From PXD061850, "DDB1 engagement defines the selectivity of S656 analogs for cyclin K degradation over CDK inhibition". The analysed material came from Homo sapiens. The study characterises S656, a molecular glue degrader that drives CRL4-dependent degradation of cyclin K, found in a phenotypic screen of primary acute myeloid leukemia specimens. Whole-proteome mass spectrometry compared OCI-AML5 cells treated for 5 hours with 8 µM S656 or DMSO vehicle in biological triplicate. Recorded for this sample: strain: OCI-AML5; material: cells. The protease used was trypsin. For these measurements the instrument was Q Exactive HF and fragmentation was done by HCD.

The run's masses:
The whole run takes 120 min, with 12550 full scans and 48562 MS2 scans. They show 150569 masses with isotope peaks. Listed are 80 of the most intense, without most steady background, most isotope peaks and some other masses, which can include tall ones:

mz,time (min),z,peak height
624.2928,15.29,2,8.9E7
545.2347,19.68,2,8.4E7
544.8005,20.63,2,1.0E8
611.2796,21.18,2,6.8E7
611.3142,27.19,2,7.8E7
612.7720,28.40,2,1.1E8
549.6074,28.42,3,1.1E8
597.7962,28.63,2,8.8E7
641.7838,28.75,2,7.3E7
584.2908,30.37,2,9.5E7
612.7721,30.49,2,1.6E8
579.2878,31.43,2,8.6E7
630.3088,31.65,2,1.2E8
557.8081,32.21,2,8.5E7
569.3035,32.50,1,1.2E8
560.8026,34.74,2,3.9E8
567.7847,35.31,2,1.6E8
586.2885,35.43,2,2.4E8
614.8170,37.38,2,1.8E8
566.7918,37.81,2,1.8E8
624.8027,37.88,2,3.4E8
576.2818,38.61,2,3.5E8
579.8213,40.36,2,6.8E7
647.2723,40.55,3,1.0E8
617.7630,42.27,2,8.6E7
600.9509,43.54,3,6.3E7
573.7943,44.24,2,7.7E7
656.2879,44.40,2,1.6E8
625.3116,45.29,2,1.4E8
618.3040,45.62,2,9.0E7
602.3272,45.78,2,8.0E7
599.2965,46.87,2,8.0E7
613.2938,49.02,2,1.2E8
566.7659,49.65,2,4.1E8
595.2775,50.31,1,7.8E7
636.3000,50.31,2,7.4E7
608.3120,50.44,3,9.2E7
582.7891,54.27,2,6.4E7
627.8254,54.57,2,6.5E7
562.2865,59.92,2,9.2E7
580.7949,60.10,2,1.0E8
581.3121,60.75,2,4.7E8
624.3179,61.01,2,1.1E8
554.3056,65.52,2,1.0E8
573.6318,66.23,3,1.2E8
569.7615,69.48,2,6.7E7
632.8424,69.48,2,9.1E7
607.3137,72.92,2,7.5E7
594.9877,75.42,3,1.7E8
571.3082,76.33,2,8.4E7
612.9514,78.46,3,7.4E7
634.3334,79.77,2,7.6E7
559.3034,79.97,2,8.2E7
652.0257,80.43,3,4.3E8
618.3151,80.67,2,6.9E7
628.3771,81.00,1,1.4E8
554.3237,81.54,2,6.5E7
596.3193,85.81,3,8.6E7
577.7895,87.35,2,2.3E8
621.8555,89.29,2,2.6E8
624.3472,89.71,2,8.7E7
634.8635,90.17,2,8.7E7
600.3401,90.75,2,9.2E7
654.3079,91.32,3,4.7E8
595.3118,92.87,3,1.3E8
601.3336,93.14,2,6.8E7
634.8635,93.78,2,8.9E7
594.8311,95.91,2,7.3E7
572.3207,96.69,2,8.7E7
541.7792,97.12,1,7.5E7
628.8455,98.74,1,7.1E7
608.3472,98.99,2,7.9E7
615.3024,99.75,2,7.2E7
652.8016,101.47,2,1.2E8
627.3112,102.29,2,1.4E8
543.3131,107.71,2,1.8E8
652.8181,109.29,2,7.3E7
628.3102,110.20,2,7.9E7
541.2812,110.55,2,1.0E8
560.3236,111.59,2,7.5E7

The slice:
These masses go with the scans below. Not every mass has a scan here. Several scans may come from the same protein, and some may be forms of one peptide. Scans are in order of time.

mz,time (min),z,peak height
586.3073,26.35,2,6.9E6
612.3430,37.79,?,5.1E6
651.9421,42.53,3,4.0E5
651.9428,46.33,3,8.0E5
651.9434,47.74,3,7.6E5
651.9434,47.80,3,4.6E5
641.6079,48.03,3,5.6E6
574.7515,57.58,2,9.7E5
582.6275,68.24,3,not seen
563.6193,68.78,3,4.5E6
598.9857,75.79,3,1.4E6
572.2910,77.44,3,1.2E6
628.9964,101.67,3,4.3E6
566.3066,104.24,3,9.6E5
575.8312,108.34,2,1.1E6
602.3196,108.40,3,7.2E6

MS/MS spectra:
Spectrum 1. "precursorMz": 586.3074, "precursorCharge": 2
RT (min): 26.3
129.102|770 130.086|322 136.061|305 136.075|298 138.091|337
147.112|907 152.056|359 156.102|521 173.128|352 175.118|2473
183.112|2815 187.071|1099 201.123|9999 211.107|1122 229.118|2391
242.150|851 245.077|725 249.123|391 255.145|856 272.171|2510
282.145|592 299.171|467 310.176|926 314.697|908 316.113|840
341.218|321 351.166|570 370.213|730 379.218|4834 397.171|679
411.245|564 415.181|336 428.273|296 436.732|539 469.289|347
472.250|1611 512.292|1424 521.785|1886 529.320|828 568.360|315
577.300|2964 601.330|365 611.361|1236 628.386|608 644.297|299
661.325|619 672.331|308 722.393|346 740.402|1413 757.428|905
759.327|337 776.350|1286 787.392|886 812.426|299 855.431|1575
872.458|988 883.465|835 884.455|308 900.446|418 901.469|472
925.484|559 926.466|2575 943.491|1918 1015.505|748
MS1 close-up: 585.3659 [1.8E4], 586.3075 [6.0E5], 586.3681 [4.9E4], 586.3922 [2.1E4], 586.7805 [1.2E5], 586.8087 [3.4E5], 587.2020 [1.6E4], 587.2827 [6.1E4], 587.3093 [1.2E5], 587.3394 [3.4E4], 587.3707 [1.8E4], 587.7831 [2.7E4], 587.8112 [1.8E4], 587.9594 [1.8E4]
Candidate: EVADEVTRPR - 0.99
From: DNA replication licensing factor MCM5 (MCM5, P33992)
Explained peaks: a2 201.123, y6++ 379.218, precursor-H2O++ 577.300, y8-NH3 926.466, y2 272.171, y1 175.118, b2 229.118, y8 943.491, y9++ 521.785, y8++ 472.250, y7-NH3 855.431, y4-NH3 512.292, y6-NH3 740.402, y5-NH3 611.361, b2-H2O 211.107, internal-AD 187.071, y7 872.458, y5++ 314.697, y6 757.428, y2-NH3 255.145, internal-ADE 316.113, y4 529.320, y6-H2O++ 370.213, internal-DE 245.077, b4-H2O 397.171, y5 628.386, b3-H2O 282.145, y3-NH3 411.245, y8-H2O 925.484, y7++ 436.732, b8 900.446, b4 415.181, y3 428.273

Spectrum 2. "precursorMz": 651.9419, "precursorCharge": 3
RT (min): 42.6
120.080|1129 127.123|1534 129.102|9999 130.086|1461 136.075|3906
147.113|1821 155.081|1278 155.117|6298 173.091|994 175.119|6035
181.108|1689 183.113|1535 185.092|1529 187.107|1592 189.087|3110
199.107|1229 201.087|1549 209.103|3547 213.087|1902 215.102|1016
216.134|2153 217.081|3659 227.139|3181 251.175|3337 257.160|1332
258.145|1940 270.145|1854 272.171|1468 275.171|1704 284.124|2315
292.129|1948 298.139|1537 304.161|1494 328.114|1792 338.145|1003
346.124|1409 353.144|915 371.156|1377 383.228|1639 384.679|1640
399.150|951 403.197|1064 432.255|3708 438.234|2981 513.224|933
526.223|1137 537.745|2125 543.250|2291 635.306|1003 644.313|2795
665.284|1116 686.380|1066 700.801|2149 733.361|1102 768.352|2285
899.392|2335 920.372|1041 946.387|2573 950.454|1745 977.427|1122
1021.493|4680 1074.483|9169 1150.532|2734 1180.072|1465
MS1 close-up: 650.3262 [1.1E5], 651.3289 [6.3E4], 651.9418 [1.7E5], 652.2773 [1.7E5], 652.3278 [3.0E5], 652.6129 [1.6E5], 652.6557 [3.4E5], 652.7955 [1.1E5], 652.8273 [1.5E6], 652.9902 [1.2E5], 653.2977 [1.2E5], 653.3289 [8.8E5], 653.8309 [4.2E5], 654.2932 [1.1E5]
Candidate: SEEAHAEDSVMDH[Carbamidomethyl]HFR - 0.35 / SEEAHAEDSVMDHH[Carbamidomethyl]FR - 0.35
From: SERPINE1 mRNA-binding protein 1 (SERBP1, Q8NC51), if the peptide is right
Explained peaks, taking the likeliest candidate: y1 175.119, b2 217.081, a2 189.087, y6 899.392, y8++ 543.250, y5 768.352, y11++ 700.801, b3-H2O 328.114, y5++ 384.679, b3 346.124, imm. F 120.080, y10++ 665.284, internal-EAH 338.145, b4-H2O 399.150

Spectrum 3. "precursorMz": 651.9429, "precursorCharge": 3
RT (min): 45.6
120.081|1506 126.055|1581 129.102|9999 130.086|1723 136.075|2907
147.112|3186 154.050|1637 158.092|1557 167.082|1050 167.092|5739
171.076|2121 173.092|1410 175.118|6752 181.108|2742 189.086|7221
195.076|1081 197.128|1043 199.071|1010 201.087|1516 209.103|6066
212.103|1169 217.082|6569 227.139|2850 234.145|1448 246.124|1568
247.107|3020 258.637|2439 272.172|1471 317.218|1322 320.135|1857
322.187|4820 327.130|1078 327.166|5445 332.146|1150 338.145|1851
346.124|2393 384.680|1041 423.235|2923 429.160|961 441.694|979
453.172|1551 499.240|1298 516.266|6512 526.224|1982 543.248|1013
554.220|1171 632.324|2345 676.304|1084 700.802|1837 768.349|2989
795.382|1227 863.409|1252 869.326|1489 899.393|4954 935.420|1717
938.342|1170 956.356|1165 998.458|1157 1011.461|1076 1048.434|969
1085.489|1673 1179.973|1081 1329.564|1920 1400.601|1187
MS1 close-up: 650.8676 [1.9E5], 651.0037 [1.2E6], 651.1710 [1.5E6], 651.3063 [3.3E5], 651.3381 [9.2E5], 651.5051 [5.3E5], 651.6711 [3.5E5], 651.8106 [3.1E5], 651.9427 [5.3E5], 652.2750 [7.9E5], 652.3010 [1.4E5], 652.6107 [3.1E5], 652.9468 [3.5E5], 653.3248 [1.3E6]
Candidate: SEEAHAEDSVMDHH[Carbamidomethyl]FR - 0.90
From: SERPINE1 mRNA-binding protein 1 (SERBP1, Q8NC51)
Explained peaks: a2 189.086, y1 175.118, b2 217.082, y3 516.266, internal-AH 209.103, y4++ 327.166, y6 899.393, y2 322.187, y5 768.349, internal-AH-CO 181.108, y3++ 258.637, b3 346.124, a5 526.224, y10 1329.564, internal-EAH-H2O 320.135, internal-EAH 338.145, y11++ 700.802, y8 1085.489, y1-NH3 158.092, internal-HAED 453.172, internal-EA 201.087, imm. F 120.081, b8 869.326, internal-EA-CO 173.092, y3-NH3 499.240, y11 1400.601, b5 554.220, b9-H2O 938.342, b9 956.356, y7 998.458, internal-HH[Carbamidomethyl] 332.146, y5++ 384.680, y8++ 543.248, b2-H2O 199.071

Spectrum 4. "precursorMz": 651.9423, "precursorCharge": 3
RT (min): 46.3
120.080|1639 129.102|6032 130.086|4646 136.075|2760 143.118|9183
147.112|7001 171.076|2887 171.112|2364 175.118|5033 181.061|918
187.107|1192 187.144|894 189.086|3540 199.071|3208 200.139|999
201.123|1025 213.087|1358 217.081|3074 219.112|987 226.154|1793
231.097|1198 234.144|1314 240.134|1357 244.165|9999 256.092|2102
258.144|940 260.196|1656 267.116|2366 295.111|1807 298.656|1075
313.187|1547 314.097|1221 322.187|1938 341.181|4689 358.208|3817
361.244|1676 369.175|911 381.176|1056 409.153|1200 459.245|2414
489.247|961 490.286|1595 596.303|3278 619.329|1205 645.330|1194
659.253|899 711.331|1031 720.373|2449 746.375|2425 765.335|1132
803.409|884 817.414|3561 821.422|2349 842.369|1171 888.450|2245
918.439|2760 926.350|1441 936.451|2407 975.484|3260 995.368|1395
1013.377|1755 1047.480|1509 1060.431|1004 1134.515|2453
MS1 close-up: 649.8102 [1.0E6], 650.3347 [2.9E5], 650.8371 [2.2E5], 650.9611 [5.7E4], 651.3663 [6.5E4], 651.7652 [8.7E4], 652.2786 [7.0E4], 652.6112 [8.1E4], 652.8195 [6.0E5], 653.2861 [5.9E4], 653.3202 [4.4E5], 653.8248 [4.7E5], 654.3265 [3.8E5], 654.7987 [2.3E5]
The same precursor as scan 3. A modification may sit on another residue here, which would move the fragments between the two sites. Recurring here: that scan's b2, y1 and y2.
Candidate: SEEAH[Carbamidomethyl]AEDSVMDHHFR - 0.60
From: SERPINE1 mRNA-binding protein 1 (SERBP1, Q8NC51), if the peptide is right
Explained peaks: y1 175.118, a2 189.086, y4 596.303, b2-H2O 199.071, b2 217.081, y3 459.245, y2 322.187, b9 1013.377, imm. F 120.080, b8 926.350, b9-H2O 995.368, y6 842.369, y4++ 298.656, y5 711.331

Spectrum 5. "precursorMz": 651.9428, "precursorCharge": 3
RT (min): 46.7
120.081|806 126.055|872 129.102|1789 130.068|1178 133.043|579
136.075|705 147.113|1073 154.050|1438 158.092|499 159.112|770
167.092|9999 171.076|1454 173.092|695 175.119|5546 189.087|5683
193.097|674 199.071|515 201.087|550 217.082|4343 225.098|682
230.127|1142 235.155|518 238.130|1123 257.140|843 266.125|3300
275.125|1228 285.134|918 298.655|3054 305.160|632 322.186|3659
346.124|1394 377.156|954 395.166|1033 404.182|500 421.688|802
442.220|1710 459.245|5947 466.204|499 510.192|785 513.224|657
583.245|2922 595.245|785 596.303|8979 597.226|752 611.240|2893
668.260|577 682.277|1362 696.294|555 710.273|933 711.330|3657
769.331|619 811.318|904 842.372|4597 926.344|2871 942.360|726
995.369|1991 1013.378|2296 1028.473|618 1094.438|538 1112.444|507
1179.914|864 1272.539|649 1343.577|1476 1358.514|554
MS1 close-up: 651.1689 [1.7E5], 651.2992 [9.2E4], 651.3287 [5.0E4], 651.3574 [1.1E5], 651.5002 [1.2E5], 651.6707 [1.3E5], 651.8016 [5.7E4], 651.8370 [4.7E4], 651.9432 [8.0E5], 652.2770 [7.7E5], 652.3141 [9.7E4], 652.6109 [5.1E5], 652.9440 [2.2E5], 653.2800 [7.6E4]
Same precursor as scan 3. A modification may sit on another residue here, which would move the fragments between the two sites. Shared peaks include scan 3's b2, b3, y1 and y2.
Candidate: SEEAH[Carbamidomethyl]AEDSVMDHHFR - 0.90
From: SERPINE1 mRNA-binding protein 1 (SERBP1, Q8NC51)
Explained peaks: y4 596.303, y3 459.245, a2 189.087, y1 175.119, y6 842.372, b2 217.082, y2 322.186, y5 711.330, internal-AH[Carbamidomethyl] 266.125, y4++ 298.655, a5 583.245, b5 611.240, b8 926.344, b9 1013.378, b9-H2O 995.369, y3-NH3 442.220, y11 1343.577, b3 346.124, b6 682.277, internal-HH 275.125, y3++ 230.127, internal-AH[Carbamidomethyl]-CO 238.130, internal-EAH[Carbamidomethyl] 395.166, internal-EAH[Carbamidomethyl]-H2O 377.156, internal-HF 285.134, b7 811.318, internal-HF-CO 257.140, imm. F 120.081, y6++ 421.688, internal-H[Carbamidomethyl]AED 510.192, internal-EA-CO 173.092, y10 1272.539, y2-NH3 305.160, y12++ 769.331, y8 1028.473, b12 1358.514, internal-EA 201.087, b10-H2O 1094.438, b2-H2O 199.071, b10 1112.444, y1-NH3 158.092, internal-EAH[Carbamidomethyl]A 466.204

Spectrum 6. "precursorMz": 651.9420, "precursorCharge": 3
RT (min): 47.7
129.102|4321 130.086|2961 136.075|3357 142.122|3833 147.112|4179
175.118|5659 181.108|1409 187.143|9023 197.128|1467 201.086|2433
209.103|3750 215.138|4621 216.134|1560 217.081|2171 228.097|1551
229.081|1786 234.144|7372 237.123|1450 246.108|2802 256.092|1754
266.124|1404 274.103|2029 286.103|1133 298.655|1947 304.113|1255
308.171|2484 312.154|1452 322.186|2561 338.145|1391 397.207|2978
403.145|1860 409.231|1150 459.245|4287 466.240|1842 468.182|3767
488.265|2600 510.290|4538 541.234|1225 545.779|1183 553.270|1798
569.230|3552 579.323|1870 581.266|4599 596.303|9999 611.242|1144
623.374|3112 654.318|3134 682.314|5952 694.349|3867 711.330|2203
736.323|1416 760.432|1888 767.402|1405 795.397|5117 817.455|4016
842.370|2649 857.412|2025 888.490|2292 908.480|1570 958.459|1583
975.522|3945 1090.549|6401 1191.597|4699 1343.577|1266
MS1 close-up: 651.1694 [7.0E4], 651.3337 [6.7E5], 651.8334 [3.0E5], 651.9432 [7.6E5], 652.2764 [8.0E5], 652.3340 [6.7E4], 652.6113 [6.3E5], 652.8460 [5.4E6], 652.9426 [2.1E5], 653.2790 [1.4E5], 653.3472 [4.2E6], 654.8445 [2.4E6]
The same precursor as scan 5. A modification may sit on another residue here, which would move the fragments between the two sites. Shared peaks include scan 5's y1, y2, y3, y4, y4++, y5, y6 and y11.
Candidate: [Carbamidomethyl]-SEEAHAEDSVMDHHFR - 0.75
From: SERPINE1 mRNA-binding protein 1 (SERBP1, Q8NC51), if the peptide is right
Explained peaks: y4 596.303, y1 175.118, y3 459.245, a2 246.108, y6 842.370, y2 322.186, y5 711.330, b2 274.103, y4++ 298.655, b3 403.145, b2-H2O 256.092, internal-EAH 338.145, y11 1343.577, b5 611.242

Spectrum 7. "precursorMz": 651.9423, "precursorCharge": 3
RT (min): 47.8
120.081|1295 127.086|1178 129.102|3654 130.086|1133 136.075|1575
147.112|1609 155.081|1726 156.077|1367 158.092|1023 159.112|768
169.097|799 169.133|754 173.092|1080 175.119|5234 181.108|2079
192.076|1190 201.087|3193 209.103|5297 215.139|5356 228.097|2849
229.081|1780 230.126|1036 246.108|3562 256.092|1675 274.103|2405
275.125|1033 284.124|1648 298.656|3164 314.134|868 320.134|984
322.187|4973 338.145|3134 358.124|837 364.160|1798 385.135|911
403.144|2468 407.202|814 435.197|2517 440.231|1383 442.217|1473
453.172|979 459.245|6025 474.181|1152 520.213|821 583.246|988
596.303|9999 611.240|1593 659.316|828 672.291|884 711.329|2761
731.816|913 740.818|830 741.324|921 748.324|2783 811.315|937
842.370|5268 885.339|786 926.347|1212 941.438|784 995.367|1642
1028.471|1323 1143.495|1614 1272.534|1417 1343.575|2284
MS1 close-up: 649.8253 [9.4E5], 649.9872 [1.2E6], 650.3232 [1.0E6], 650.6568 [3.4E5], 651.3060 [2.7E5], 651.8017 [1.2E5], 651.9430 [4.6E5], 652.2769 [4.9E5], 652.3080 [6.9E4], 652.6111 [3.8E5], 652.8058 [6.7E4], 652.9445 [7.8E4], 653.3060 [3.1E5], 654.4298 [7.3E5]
The same precursor as scan 5. A modification may sit on another residue here, which would move the fragments between the two sites. Shared peaks include that scan's y3++, y4, y4++, y5, y6, y8, y10 and y11.
Candidate: [Carbamidomethyl]-SEEAHAEDSVMDHHFR - 0.75
From: SERPINE1 mRNA-binding protein 1 (SERBP1, Q8NC51), if the peptide is right
Explained peaks: y4 596.303, y3 459.245, internal-AH 209.103, y6 842.370, y1 175.119, y2 322.187, a2 246.108, internal-EA 201.087, y4++ 298.656, internal-EAH 338.145, y5 711.329, b3 403.144, b2 274.103, y11 1343.575, internal-AH-CO 181.108, b2-H2O 256.092, b9-H2O 995.367, y9 1143.495, b5 611.240, y3-NH3 442.217, y10 1272.534, y8 1028.471, imm. F 120.081, b8 926.347, b4 474.181, internal-EA-CO 173.092, y3++ 230.126, internal-HH 275.125, y1-NH3 158.092, a5 583.246, internal-EAH-H2O 320.134, internal-HAED 453.172, b7 811.315, y12++ iso1 741.324, y12-H2O++ 731.816, b3-H2O 385.135, y11++ 672.291, y12++ 740.818, y7 941.438

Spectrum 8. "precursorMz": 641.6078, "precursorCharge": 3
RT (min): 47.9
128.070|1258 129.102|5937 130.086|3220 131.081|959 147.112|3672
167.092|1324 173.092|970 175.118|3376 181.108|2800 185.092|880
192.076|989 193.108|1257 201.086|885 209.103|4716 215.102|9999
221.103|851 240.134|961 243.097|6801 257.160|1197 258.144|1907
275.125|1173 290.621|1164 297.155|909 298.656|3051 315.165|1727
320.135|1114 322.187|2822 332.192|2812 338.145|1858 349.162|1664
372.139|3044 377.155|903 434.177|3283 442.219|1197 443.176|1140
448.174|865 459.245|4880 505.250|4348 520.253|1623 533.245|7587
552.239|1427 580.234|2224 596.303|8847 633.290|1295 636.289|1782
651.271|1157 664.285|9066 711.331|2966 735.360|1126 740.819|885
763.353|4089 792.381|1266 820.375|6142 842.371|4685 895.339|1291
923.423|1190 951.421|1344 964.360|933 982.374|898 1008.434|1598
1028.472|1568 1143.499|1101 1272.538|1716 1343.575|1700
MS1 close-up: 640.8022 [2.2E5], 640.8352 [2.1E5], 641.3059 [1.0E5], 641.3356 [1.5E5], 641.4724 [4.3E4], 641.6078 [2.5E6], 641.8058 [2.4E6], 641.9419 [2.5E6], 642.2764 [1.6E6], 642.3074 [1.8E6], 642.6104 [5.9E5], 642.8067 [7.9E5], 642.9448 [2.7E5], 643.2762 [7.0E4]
Compared with scan 5, this peptide measures about 31.01 Da lighter. Shared peaks include scan 5's y3, y4, y4++, y5, y6, y8, y10 and y11. Shifted by that mass: that scan's b5 to 580.234, b6 to 651.271, b8 to 895.339, b9 to 982.374.
Candidate: [Delta:H(2)C(2)]-SEEAHAEDSVMDHHFR - 0.85
From: SERPINE1 mRNA-binding protein 1 (SERBP1, Q8NC51)
Explained peaks: a2 215.102, y4 596.303, b2 243.097, y3 459.245, internal-AH 209.103, y6 842.371, y1 175.118, y4++ 298.656, b3 372.139, y5 711.331, y2 322.187, internal-AH-CO 181.108, b5 580.234, internal-EAH 338.145, y10 1272.538, y11 1343.575, y8 1028.472, a5 552.239, b8 895.339, y3-NH3 442.219, y7-H2O 923.423, internal-HH 275.125, b5++ 290.621, b6 651.271, b4 443.176, internal-EAH-H2O 320.135, y9 1143.499, internal-EA-CO 173.092, b9-H2O 964.360, b9 982.374, internal-EA 201.086, y12++ 740.819, b8++ 448.174

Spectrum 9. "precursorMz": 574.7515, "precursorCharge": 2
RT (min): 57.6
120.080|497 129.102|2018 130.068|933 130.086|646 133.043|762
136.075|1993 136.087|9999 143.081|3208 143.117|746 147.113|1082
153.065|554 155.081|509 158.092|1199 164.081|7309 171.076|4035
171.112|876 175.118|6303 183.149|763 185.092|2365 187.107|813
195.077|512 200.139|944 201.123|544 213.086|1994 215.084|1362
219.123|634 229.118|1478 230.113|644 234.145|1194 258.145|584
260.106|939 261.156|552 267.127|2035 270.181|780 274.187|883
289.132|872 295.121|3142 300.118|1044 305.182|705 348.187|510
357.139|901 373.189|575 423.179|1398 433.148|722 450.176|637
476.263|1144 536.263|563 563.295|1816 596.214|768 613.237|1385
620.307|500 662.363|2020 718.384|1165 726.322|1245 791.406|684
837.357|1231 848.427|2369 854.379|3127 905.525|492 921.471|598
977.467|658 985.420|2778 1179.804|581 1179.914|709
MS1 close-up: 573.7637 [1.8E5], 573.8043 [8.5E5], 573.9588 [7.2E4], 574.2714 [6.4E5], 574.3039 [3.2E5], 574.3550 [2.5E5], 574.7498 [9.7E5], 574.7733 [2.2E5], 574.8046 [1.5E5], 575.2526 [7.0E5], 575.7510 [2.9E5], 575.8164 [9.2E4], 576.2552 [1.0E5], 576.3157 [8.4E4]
Candidate: [Delta:H(2)C(2)]-HMQLYC[Carbamidomethyl]DR - 0.90
From: DNA replication licensing factor MCM5 (MCM5, P33992)
Explained peaks: a1 136.087, b1 164.081, y1 175.118, b2 295.121, y6 854.379, y7 985.420, a2 267.127, imm. Y 136.075, b3 423.179, y4 613.237, y5 726.322, y6-NH3 837.357, y1-NH3 158.092, internal-MQ 260.106, y4-NH3 596.214, imm. C(cam) 133.043, y3-NH3 433.148, y3 450.176, internal-MQL 373.189, b4 536.263

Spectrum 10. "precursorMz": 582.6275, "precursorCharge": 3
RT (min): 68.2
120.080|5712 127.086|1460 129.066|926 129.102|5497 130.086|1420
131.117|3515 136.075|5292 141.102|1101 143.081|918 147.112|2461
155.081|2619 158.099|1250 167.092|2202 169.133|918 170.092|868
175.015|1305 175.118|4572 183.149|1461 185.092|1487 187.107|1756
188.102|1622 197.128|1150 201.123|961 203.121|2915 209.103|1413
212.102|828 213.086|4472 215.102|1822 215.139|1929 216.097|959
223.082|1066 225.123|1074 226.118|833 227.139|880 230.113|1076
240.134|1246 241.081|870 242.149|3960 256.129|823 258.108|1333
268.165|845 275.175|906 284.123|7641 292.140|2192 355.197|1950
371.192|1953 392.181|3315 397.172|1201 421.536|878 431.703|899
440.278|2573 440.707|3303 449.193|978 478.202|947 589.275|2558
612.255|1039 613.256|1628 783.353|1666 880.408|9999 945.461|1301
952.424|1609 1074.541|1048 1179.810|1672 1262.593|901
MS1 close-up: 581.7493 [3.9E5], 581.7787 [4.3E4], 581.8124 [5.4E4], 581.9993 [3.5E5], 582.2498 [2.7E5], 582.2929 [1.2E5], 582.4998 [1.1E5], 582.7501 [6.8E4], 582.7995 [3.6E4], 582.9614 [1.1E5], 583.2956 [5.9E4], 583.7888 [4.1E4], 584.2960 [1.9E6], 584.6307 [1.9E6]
Candidate: LQELPDAVPH[Carbamidomethyl]GEMPR - 0.70
From: DNA replication licensing factor MCM5 (MCM5, P33992), if the peptide is right
Explained peaks: y7 880.408, internal-PDA 284.123, y1 175.118, b2 242.149, y6++ 392.181, y7++ 440.707, y5 589.275, b3 371.192, y6 783.353, b2-NH3 225.123, internal-PH[Carbamidomethyl]GE 478.202, y11 1262.593, y7-H2O++ 431.703, internal-AVP 268.165

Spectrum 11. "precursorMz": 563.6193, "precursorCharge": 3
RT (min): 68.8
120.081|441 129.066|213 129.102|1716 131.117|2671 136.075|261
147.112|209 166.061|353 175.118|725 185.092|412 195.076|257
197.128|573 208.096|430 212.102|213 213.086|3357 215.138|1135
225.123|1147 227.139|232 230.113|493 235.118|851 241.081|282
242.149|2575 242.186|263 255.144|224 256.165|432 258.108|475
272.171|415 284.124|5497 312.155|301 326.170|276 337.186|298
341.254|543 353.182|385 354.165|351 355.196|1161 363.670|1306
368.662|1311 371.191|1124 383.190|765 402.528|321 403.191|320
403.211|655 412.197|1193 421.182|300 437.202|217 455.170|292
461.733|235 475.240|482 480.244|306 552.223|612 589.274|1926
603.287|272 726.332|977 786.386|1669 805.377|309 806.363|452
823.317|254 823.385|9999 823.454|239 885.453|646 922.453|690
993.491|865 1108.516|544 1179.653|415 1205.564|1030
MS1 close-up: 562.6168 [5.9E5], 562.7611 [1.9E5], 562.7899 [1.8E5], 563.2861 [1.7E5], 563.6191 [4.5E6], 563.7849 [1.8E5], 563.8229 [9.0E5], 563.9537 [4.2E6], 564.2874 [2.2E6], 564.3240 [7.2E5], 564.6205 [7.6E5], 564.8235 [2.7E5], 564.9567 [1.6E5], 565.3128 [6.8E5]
Candidate: LQELPDAVPHGEMPR - 0.99
From: DNA replication licensing factor MCM5 (MCM5, P33992)
Explained peaks: y7 823.385, internal-PDA 284.124, internal-PD 213.086, b2 242.149, y5 589.274, y6++ 363.670, y7++ 412.197, b2-NH3 225.123, b3 371.191, y11 1205.564, y6 726.332, y9 993.491, internal-PH 235.118, internal-PDAV 383.190, y1 175.118, y8 922.453, y3 403.211, internal-PHGEM 552.223, internal-VP 197.128, y10 1108.516, internal-QE-CO 230.113, internal-QE 258.108, y7-NH3 806.363, y2 272.171, internal-PD-CO 185.092, b3-H2O 353.182, b3-NH3 354.165, y7-H2O++ 403.191, y7-H2O 805.377, internal-PDAVP 480.244, internal-PHGE 421.182, internal-HGEM 455.170, internal-LPD 326.170, y11++ 603.287, y8++ 461.733, y2-NH3 255.144
Probable second peptide in the scan: IKVPVDWNR [z=2] - b2 242.186, b3 341.254, y3 475.240, y6 786.386, y7 885.453

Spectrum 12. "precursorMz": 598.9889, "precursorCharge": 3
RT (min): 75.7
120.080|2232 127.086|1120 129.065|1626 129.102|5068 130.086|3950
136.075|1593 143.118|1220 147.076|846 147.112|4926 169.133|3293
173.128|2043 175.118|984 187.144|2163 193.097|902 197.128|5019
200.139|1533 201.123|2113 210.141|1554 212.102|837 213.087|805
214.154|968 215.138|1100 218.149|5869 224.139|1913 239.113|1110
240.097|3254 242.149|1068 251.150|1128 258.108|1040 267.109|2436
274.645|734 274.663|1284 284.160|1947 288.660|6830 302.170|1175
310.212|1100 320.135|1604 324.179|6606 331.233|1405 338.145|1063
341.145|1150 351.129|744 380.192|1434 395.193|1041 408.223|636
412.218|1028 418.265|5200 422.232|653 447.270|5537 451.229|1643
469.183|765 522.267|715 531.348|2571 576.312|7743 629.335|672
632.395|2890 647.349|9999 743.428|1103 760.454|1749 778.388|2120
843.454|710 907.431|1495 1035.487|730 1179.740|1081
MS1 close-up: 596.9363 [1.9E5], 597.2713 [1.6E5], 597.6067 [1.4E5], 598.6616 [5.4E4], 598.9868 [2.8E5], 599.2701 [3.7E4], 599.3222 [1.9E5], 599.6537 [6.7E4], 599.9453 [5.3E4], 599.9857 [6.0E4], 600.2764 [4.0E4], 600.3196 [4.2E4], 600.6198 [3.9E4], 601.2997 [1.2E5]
Candidate: [Delta:H(2)C(2)]-VAIHEAMEQQTISIAK - 0.90
From: DNA replication licensing factor MCM5 (MCM5, P33992)
Explained peaks: b6 647.349, b5 576.312, b5++ 288.660, b6++ 324.179, y2 218.149, b4 447.270, y4 418.265, y1-H2O 129.102, b2 197.128, y1 147.112, y1-NH3 130.086, a2 169.133, internal-EQ-H2O 240.097, y6 632.395, y5 531.348, internal-HE 267.109, internal-TI-CO 187.144, b7 778.388, y2-NH3 201.123, internal-TIS-H2O 284.160, b4++ 224.139, y7 760.454, internal-AIHE 451.229, internal-HEA-H2O 320.135, y2-H2O 200.139, b8 907.431, internal-IHE 380.192, y3 331.233, internal-TIS 302.170, internal-IH 251.150, internal-HE-CO 239.113, y7-NH3 743.428, internal-TI 215.138, b3 310.212, internal-HEA 338.145, internal-EQ 258.108, internal-HEAM 469.183, b9 1035.487, b6-H2O 629.335

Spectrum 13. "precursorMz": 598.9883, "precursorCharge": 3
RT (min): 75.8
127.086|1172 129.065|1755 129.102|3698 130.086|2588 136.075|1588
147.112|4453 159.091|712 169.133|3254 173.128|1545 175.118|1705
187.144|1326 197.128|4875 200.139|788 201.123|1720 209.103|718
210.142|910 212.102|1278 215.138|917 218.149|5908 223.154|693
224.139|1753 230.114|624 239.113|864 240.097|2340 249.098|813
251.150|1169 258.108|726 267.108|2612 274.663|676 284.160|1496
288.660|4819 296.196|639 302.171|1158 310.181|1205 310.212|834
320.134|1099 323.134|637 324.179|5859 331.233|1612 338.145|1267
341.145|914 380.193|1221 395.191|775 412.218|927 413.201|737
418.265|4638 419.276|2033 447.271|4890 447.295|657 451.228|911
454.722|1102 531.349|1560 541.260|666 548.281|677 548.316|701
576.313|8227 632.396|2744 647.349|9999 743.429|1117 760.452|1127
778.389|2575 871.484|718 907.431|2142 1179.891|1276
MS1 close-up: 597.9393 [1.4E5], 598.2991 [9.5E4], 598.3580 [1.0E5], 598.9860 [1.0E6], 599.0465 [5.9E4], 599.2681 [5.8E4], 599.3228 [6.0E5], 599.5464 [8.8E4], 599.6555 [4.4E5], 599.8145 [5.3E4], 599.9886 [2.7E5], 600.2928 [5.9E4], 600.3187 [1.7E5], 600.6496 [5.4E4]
Same precursor as scan 12 and at about the same time. Recurring here: scan 12's b8, y1, y2, y3, y4, y5, y6 and y7.
Candidate: [Delta:H(2)C(2)]-VAIHEAMEQQTISIAK - 0.90
From: DNA replication licensing factor MCM5 (MCM5, P33992)
Explained peaks: b6 647.349, b5 576.313, y2 218.149, b6++ 324.179, b4 447.271, b2 197.128, b5++ 288.660, y4 418.265, y1 147.112, y1-H2O 129.102, a2 169.133, y6 632.396, internal-HE 267.108, y1-NH3 130.086, b7 778.389, internal-EQ-H2O 240.097, b8 907.431, a4 419.276, b4++ 224.139, y2-NH3 201.123, y3 331.233, y5 531.349, internal-TIS-H2O 284.160, internal-TI-CO 187.144, internal-QT-H2O 212.102, internal-HEA 338.145, internal-IHE 380.193, internal-IH 251.150, internal-TIS 302.171, y7 760.452, y7-NH3 743.429, internal-HEA-H2O 320.134, internal-TI 215.138, internal-AIHE 451.228, internal-HE-CO 239.113, b3 310.212, internal-HE-H2O 249.098, y2-H2O 200.139, internal-EQ 258.108, y8-NH3 871.484, a5 548.316, internal-IH-CO 223.154, internal-QT 230.114

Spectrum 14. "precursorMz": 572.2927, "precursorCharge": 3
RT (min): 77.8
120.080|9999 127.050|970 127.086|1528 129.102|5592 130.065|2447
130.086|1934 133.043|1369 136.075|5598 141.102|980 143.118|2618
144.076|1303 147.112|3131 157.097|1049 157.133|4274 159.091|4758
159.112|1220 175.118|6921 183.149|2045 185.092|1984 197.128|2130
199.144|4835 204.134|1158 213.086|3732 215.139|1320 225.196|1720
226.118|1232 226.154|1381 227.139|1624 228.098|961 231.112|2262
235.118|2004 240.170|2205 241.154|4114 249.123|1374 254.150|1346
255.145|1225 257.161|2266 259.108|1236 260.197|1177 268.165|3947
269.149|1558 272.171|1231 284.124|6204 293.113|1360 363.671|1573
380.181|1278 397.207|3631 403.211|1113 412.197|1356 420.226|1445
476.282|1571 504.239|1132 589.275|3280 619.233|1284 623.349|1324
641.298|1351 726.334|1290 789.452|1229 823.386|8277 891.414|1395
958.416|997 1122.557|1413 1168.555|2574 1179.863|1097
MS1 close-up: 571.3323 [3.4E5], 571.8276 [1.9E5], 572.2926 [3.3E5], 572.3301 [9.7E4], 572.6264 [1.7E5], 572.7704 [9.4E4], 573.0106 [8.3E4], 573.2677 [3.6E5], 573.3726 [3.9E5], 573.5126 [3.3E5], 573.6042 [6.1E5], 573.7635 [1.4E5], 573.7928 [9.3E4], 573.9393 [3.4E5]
Compared with scan 11, this peptide measures about 26.02 Da heavier. The peaks in common include that scan's y1, y2, y3, y5, y6, y6++, y7 and y7++. Moved by the same mass: that scan's b2 to 268.165, b3 to 397.207.
Candidate: [Delta:H(2)C(2)]-LQELPDAVPHGEMPR - 0.90
From: DNA replication licensing factor MCM5 (MCM5, P33992)
Explained peaks: y7 823.386, y1 175.118, internal-PDA 284.124, b2 268.165, b3 397.207, y5 589.275, a2 240.170, y6++ 363.671, y7++ 412.197, y6 726.334, b3-NH3 380.181, y2 272.171, y2-NH3 255.145, y3 403.211

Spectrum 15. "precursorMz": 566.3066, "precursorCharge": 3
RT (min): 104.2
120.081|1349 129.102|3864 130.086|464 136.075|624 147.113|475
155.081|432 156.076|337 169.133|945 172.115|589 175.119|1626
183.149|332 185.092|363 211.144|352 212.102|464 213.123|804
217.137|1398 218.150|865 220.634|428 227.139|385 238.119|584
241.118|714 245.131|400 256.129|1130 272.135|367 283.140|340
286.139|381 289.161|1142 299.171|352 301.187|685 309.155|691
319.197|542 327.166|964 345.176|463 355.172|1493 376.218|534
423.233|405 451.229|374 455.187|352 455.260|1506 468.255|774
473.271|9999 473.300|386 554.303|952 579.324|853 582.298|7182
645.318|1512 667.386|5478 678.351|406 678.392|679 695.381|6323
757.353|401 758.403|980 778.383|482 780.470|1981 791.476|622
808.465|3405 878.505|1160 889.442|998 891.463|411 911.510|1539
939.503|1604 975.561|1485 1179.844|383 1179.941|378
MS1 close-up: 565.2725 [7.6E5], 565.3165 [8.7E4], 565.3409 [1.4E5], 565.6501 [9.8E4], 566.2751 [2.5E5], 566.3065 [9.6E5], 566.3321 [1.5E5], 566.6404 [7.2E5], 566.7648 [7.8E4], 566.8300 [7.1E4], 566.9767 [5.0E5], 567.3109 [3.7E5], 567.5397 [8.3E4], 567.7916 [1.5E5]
Candidate: [Delta:H(2)C(2)]-RGDINLLMLGDPGTAK - 0.85
From: DNA replication licensing factor MCM5 (MCM5, P33992)
Explained peaks: y5 473.271, b5 582.298, b6 695.381, a6 667.386, y1-H2O 129.102, b7 808.465, a7 780.470, b8 939.503, a8 911.510, y7 645.318, y5-H2O 455.260, b3 355.172, internal-LM-CO 217.137, internal-PGT 256.129, y9 889.442, y8 758.403, internal-PGTA 327.166, a5 554.303, y2 218.150, b4 468.255, y3-H2O 301.187, internal-PGT-H2O 238.119, y3 319.197, y4 376.218, y1 147.113, y1-NH3 130.086, internal-PG 155.081, b6-NH3 678.351, internal-LM 245.131, y6-NH3++ 286.139, b4-NH3 451.229, b5-NH3++ 283.140

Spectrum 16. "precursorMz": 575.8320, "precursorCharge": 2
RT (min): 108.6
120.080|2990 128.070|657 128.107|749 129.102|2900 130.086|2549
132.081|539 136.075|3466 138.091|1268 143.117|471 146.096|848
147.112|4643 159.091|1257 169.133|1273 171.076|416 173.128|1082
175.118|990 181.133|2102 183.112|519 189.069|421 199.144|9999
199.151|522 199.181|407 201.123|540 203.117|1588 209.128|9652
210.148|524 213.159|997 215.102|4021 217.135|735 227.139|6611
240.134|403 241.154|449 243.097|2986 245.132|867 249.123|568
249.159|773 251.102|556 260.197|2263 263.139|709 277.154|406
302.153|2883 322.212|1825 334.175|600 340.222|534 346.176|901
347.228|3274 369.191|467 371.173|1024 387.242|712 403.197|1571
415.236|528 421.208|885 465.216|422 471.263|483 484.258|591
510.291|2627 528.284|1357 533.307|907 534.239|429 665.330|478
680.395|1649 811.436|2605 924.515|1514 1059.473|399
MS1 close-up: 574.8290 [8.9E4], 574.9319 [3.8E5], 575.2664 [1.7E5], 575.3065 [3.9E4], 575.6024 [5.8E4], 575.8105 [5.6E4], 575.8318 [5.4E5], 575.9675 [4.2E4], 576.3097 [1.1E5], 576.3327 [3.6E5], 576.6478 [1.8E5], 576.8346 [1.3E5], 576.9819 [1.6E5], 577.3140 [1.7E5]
Candidate: [Delta:H(2)C(2)]-VTIMGIYSIK - 0.90
From: DNA replication licensing factor MCM5 (MCM5, P33992)
Explained peaks: a2 199.144, b2-H2O 209.128, b2 227.139, y1 147.112, imm. Y 136.075, y3 347.228, y1-H2O 129.102, internal-IMG 302.153, y4 510.291, y7 811.436, y1-NH3 130.086, y2 260.197, b3-H2O 322.212, y6 680.395, internal-TIMG 403.197, y8 924.515, b5 528.284, internal-SI-CO 173.128, internal-TIM 346.176, internal-GIYS 421.208, internal-IM 245.132, internal-IY-CO 249.159, internal-IM-CO 217.135, internal-GIY 334.175, internal-YS 251.102, internal-SI 201.123, b3 340.222, internal-IMGI 415.236, internal-SI-H2O 183.112, b4 471.263, internal-MGIY 465.216, internal-MG 189.069, internal-IY 277.154

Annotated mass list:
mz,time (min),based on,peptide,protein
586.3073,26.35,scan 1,EVADEVTRPR,MCM5
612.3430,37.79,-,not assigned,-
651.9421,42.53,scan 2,SEEAHAEDSVMDH[Carbamidomethyl]HFR (only a guess),"SERBP1, if the peptide is right"
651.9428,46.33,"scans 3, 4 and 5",SEEAH[Carbamidomethyl]AEDSVMDHHFR,SERBP1
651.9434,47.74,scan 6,[Carbamidomethyl]-SEEAHAEDSVMDHHFR (uncertain),"SERBP1, if the peptide is right"
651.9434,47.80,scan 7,[Carbamidomethyl]-SEEAHAEDSVMDHHFR (uncertain),"SERBP1, if the peptide is right"
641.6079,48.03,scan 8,[Delta:H(2)C(2)]-SEEAHAEDSVMDHHFR,SERBP1
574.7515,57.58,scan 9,[Delta:H(2)C(2)]-HMQLYC[Carbamidomethyl]DR,MCM5
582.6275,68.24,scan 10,LQELPDAVPH[Carbamidomethyl]GEMPR (uncertain),"MCM5, if the peptide is right"
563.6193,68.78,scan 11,LQELPDAVPHGEMPR,MCM5
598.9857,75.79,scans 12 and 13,[Delta:H(2)C(2)]-VAIHEAMEQQTISIAK,MCM5
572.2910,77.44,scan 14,[Delta:H(2)C(2)]-LQELPDAVPHGEMPR,MCM5
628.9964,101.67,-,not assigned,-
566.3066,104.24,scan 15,[Delta:H(2)C(2)]-RGDINLLMLGDPGTAK,MCM5
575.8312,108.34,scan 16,[Delta:H(2)C(2)]-VTIMGIYSIK,MCM5
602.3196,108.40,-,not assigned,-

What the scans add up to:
- Scans 1, 9, 11, 12, 13, 14, 15 and 16: 6 peptides of DNA replication licensing factor MCM5 (MCM5, P33992). These scans cover residues 105-114, 229-251, 263-272, 372-387 and 456-471 of its 734 residues. Scan 10 may belong here too.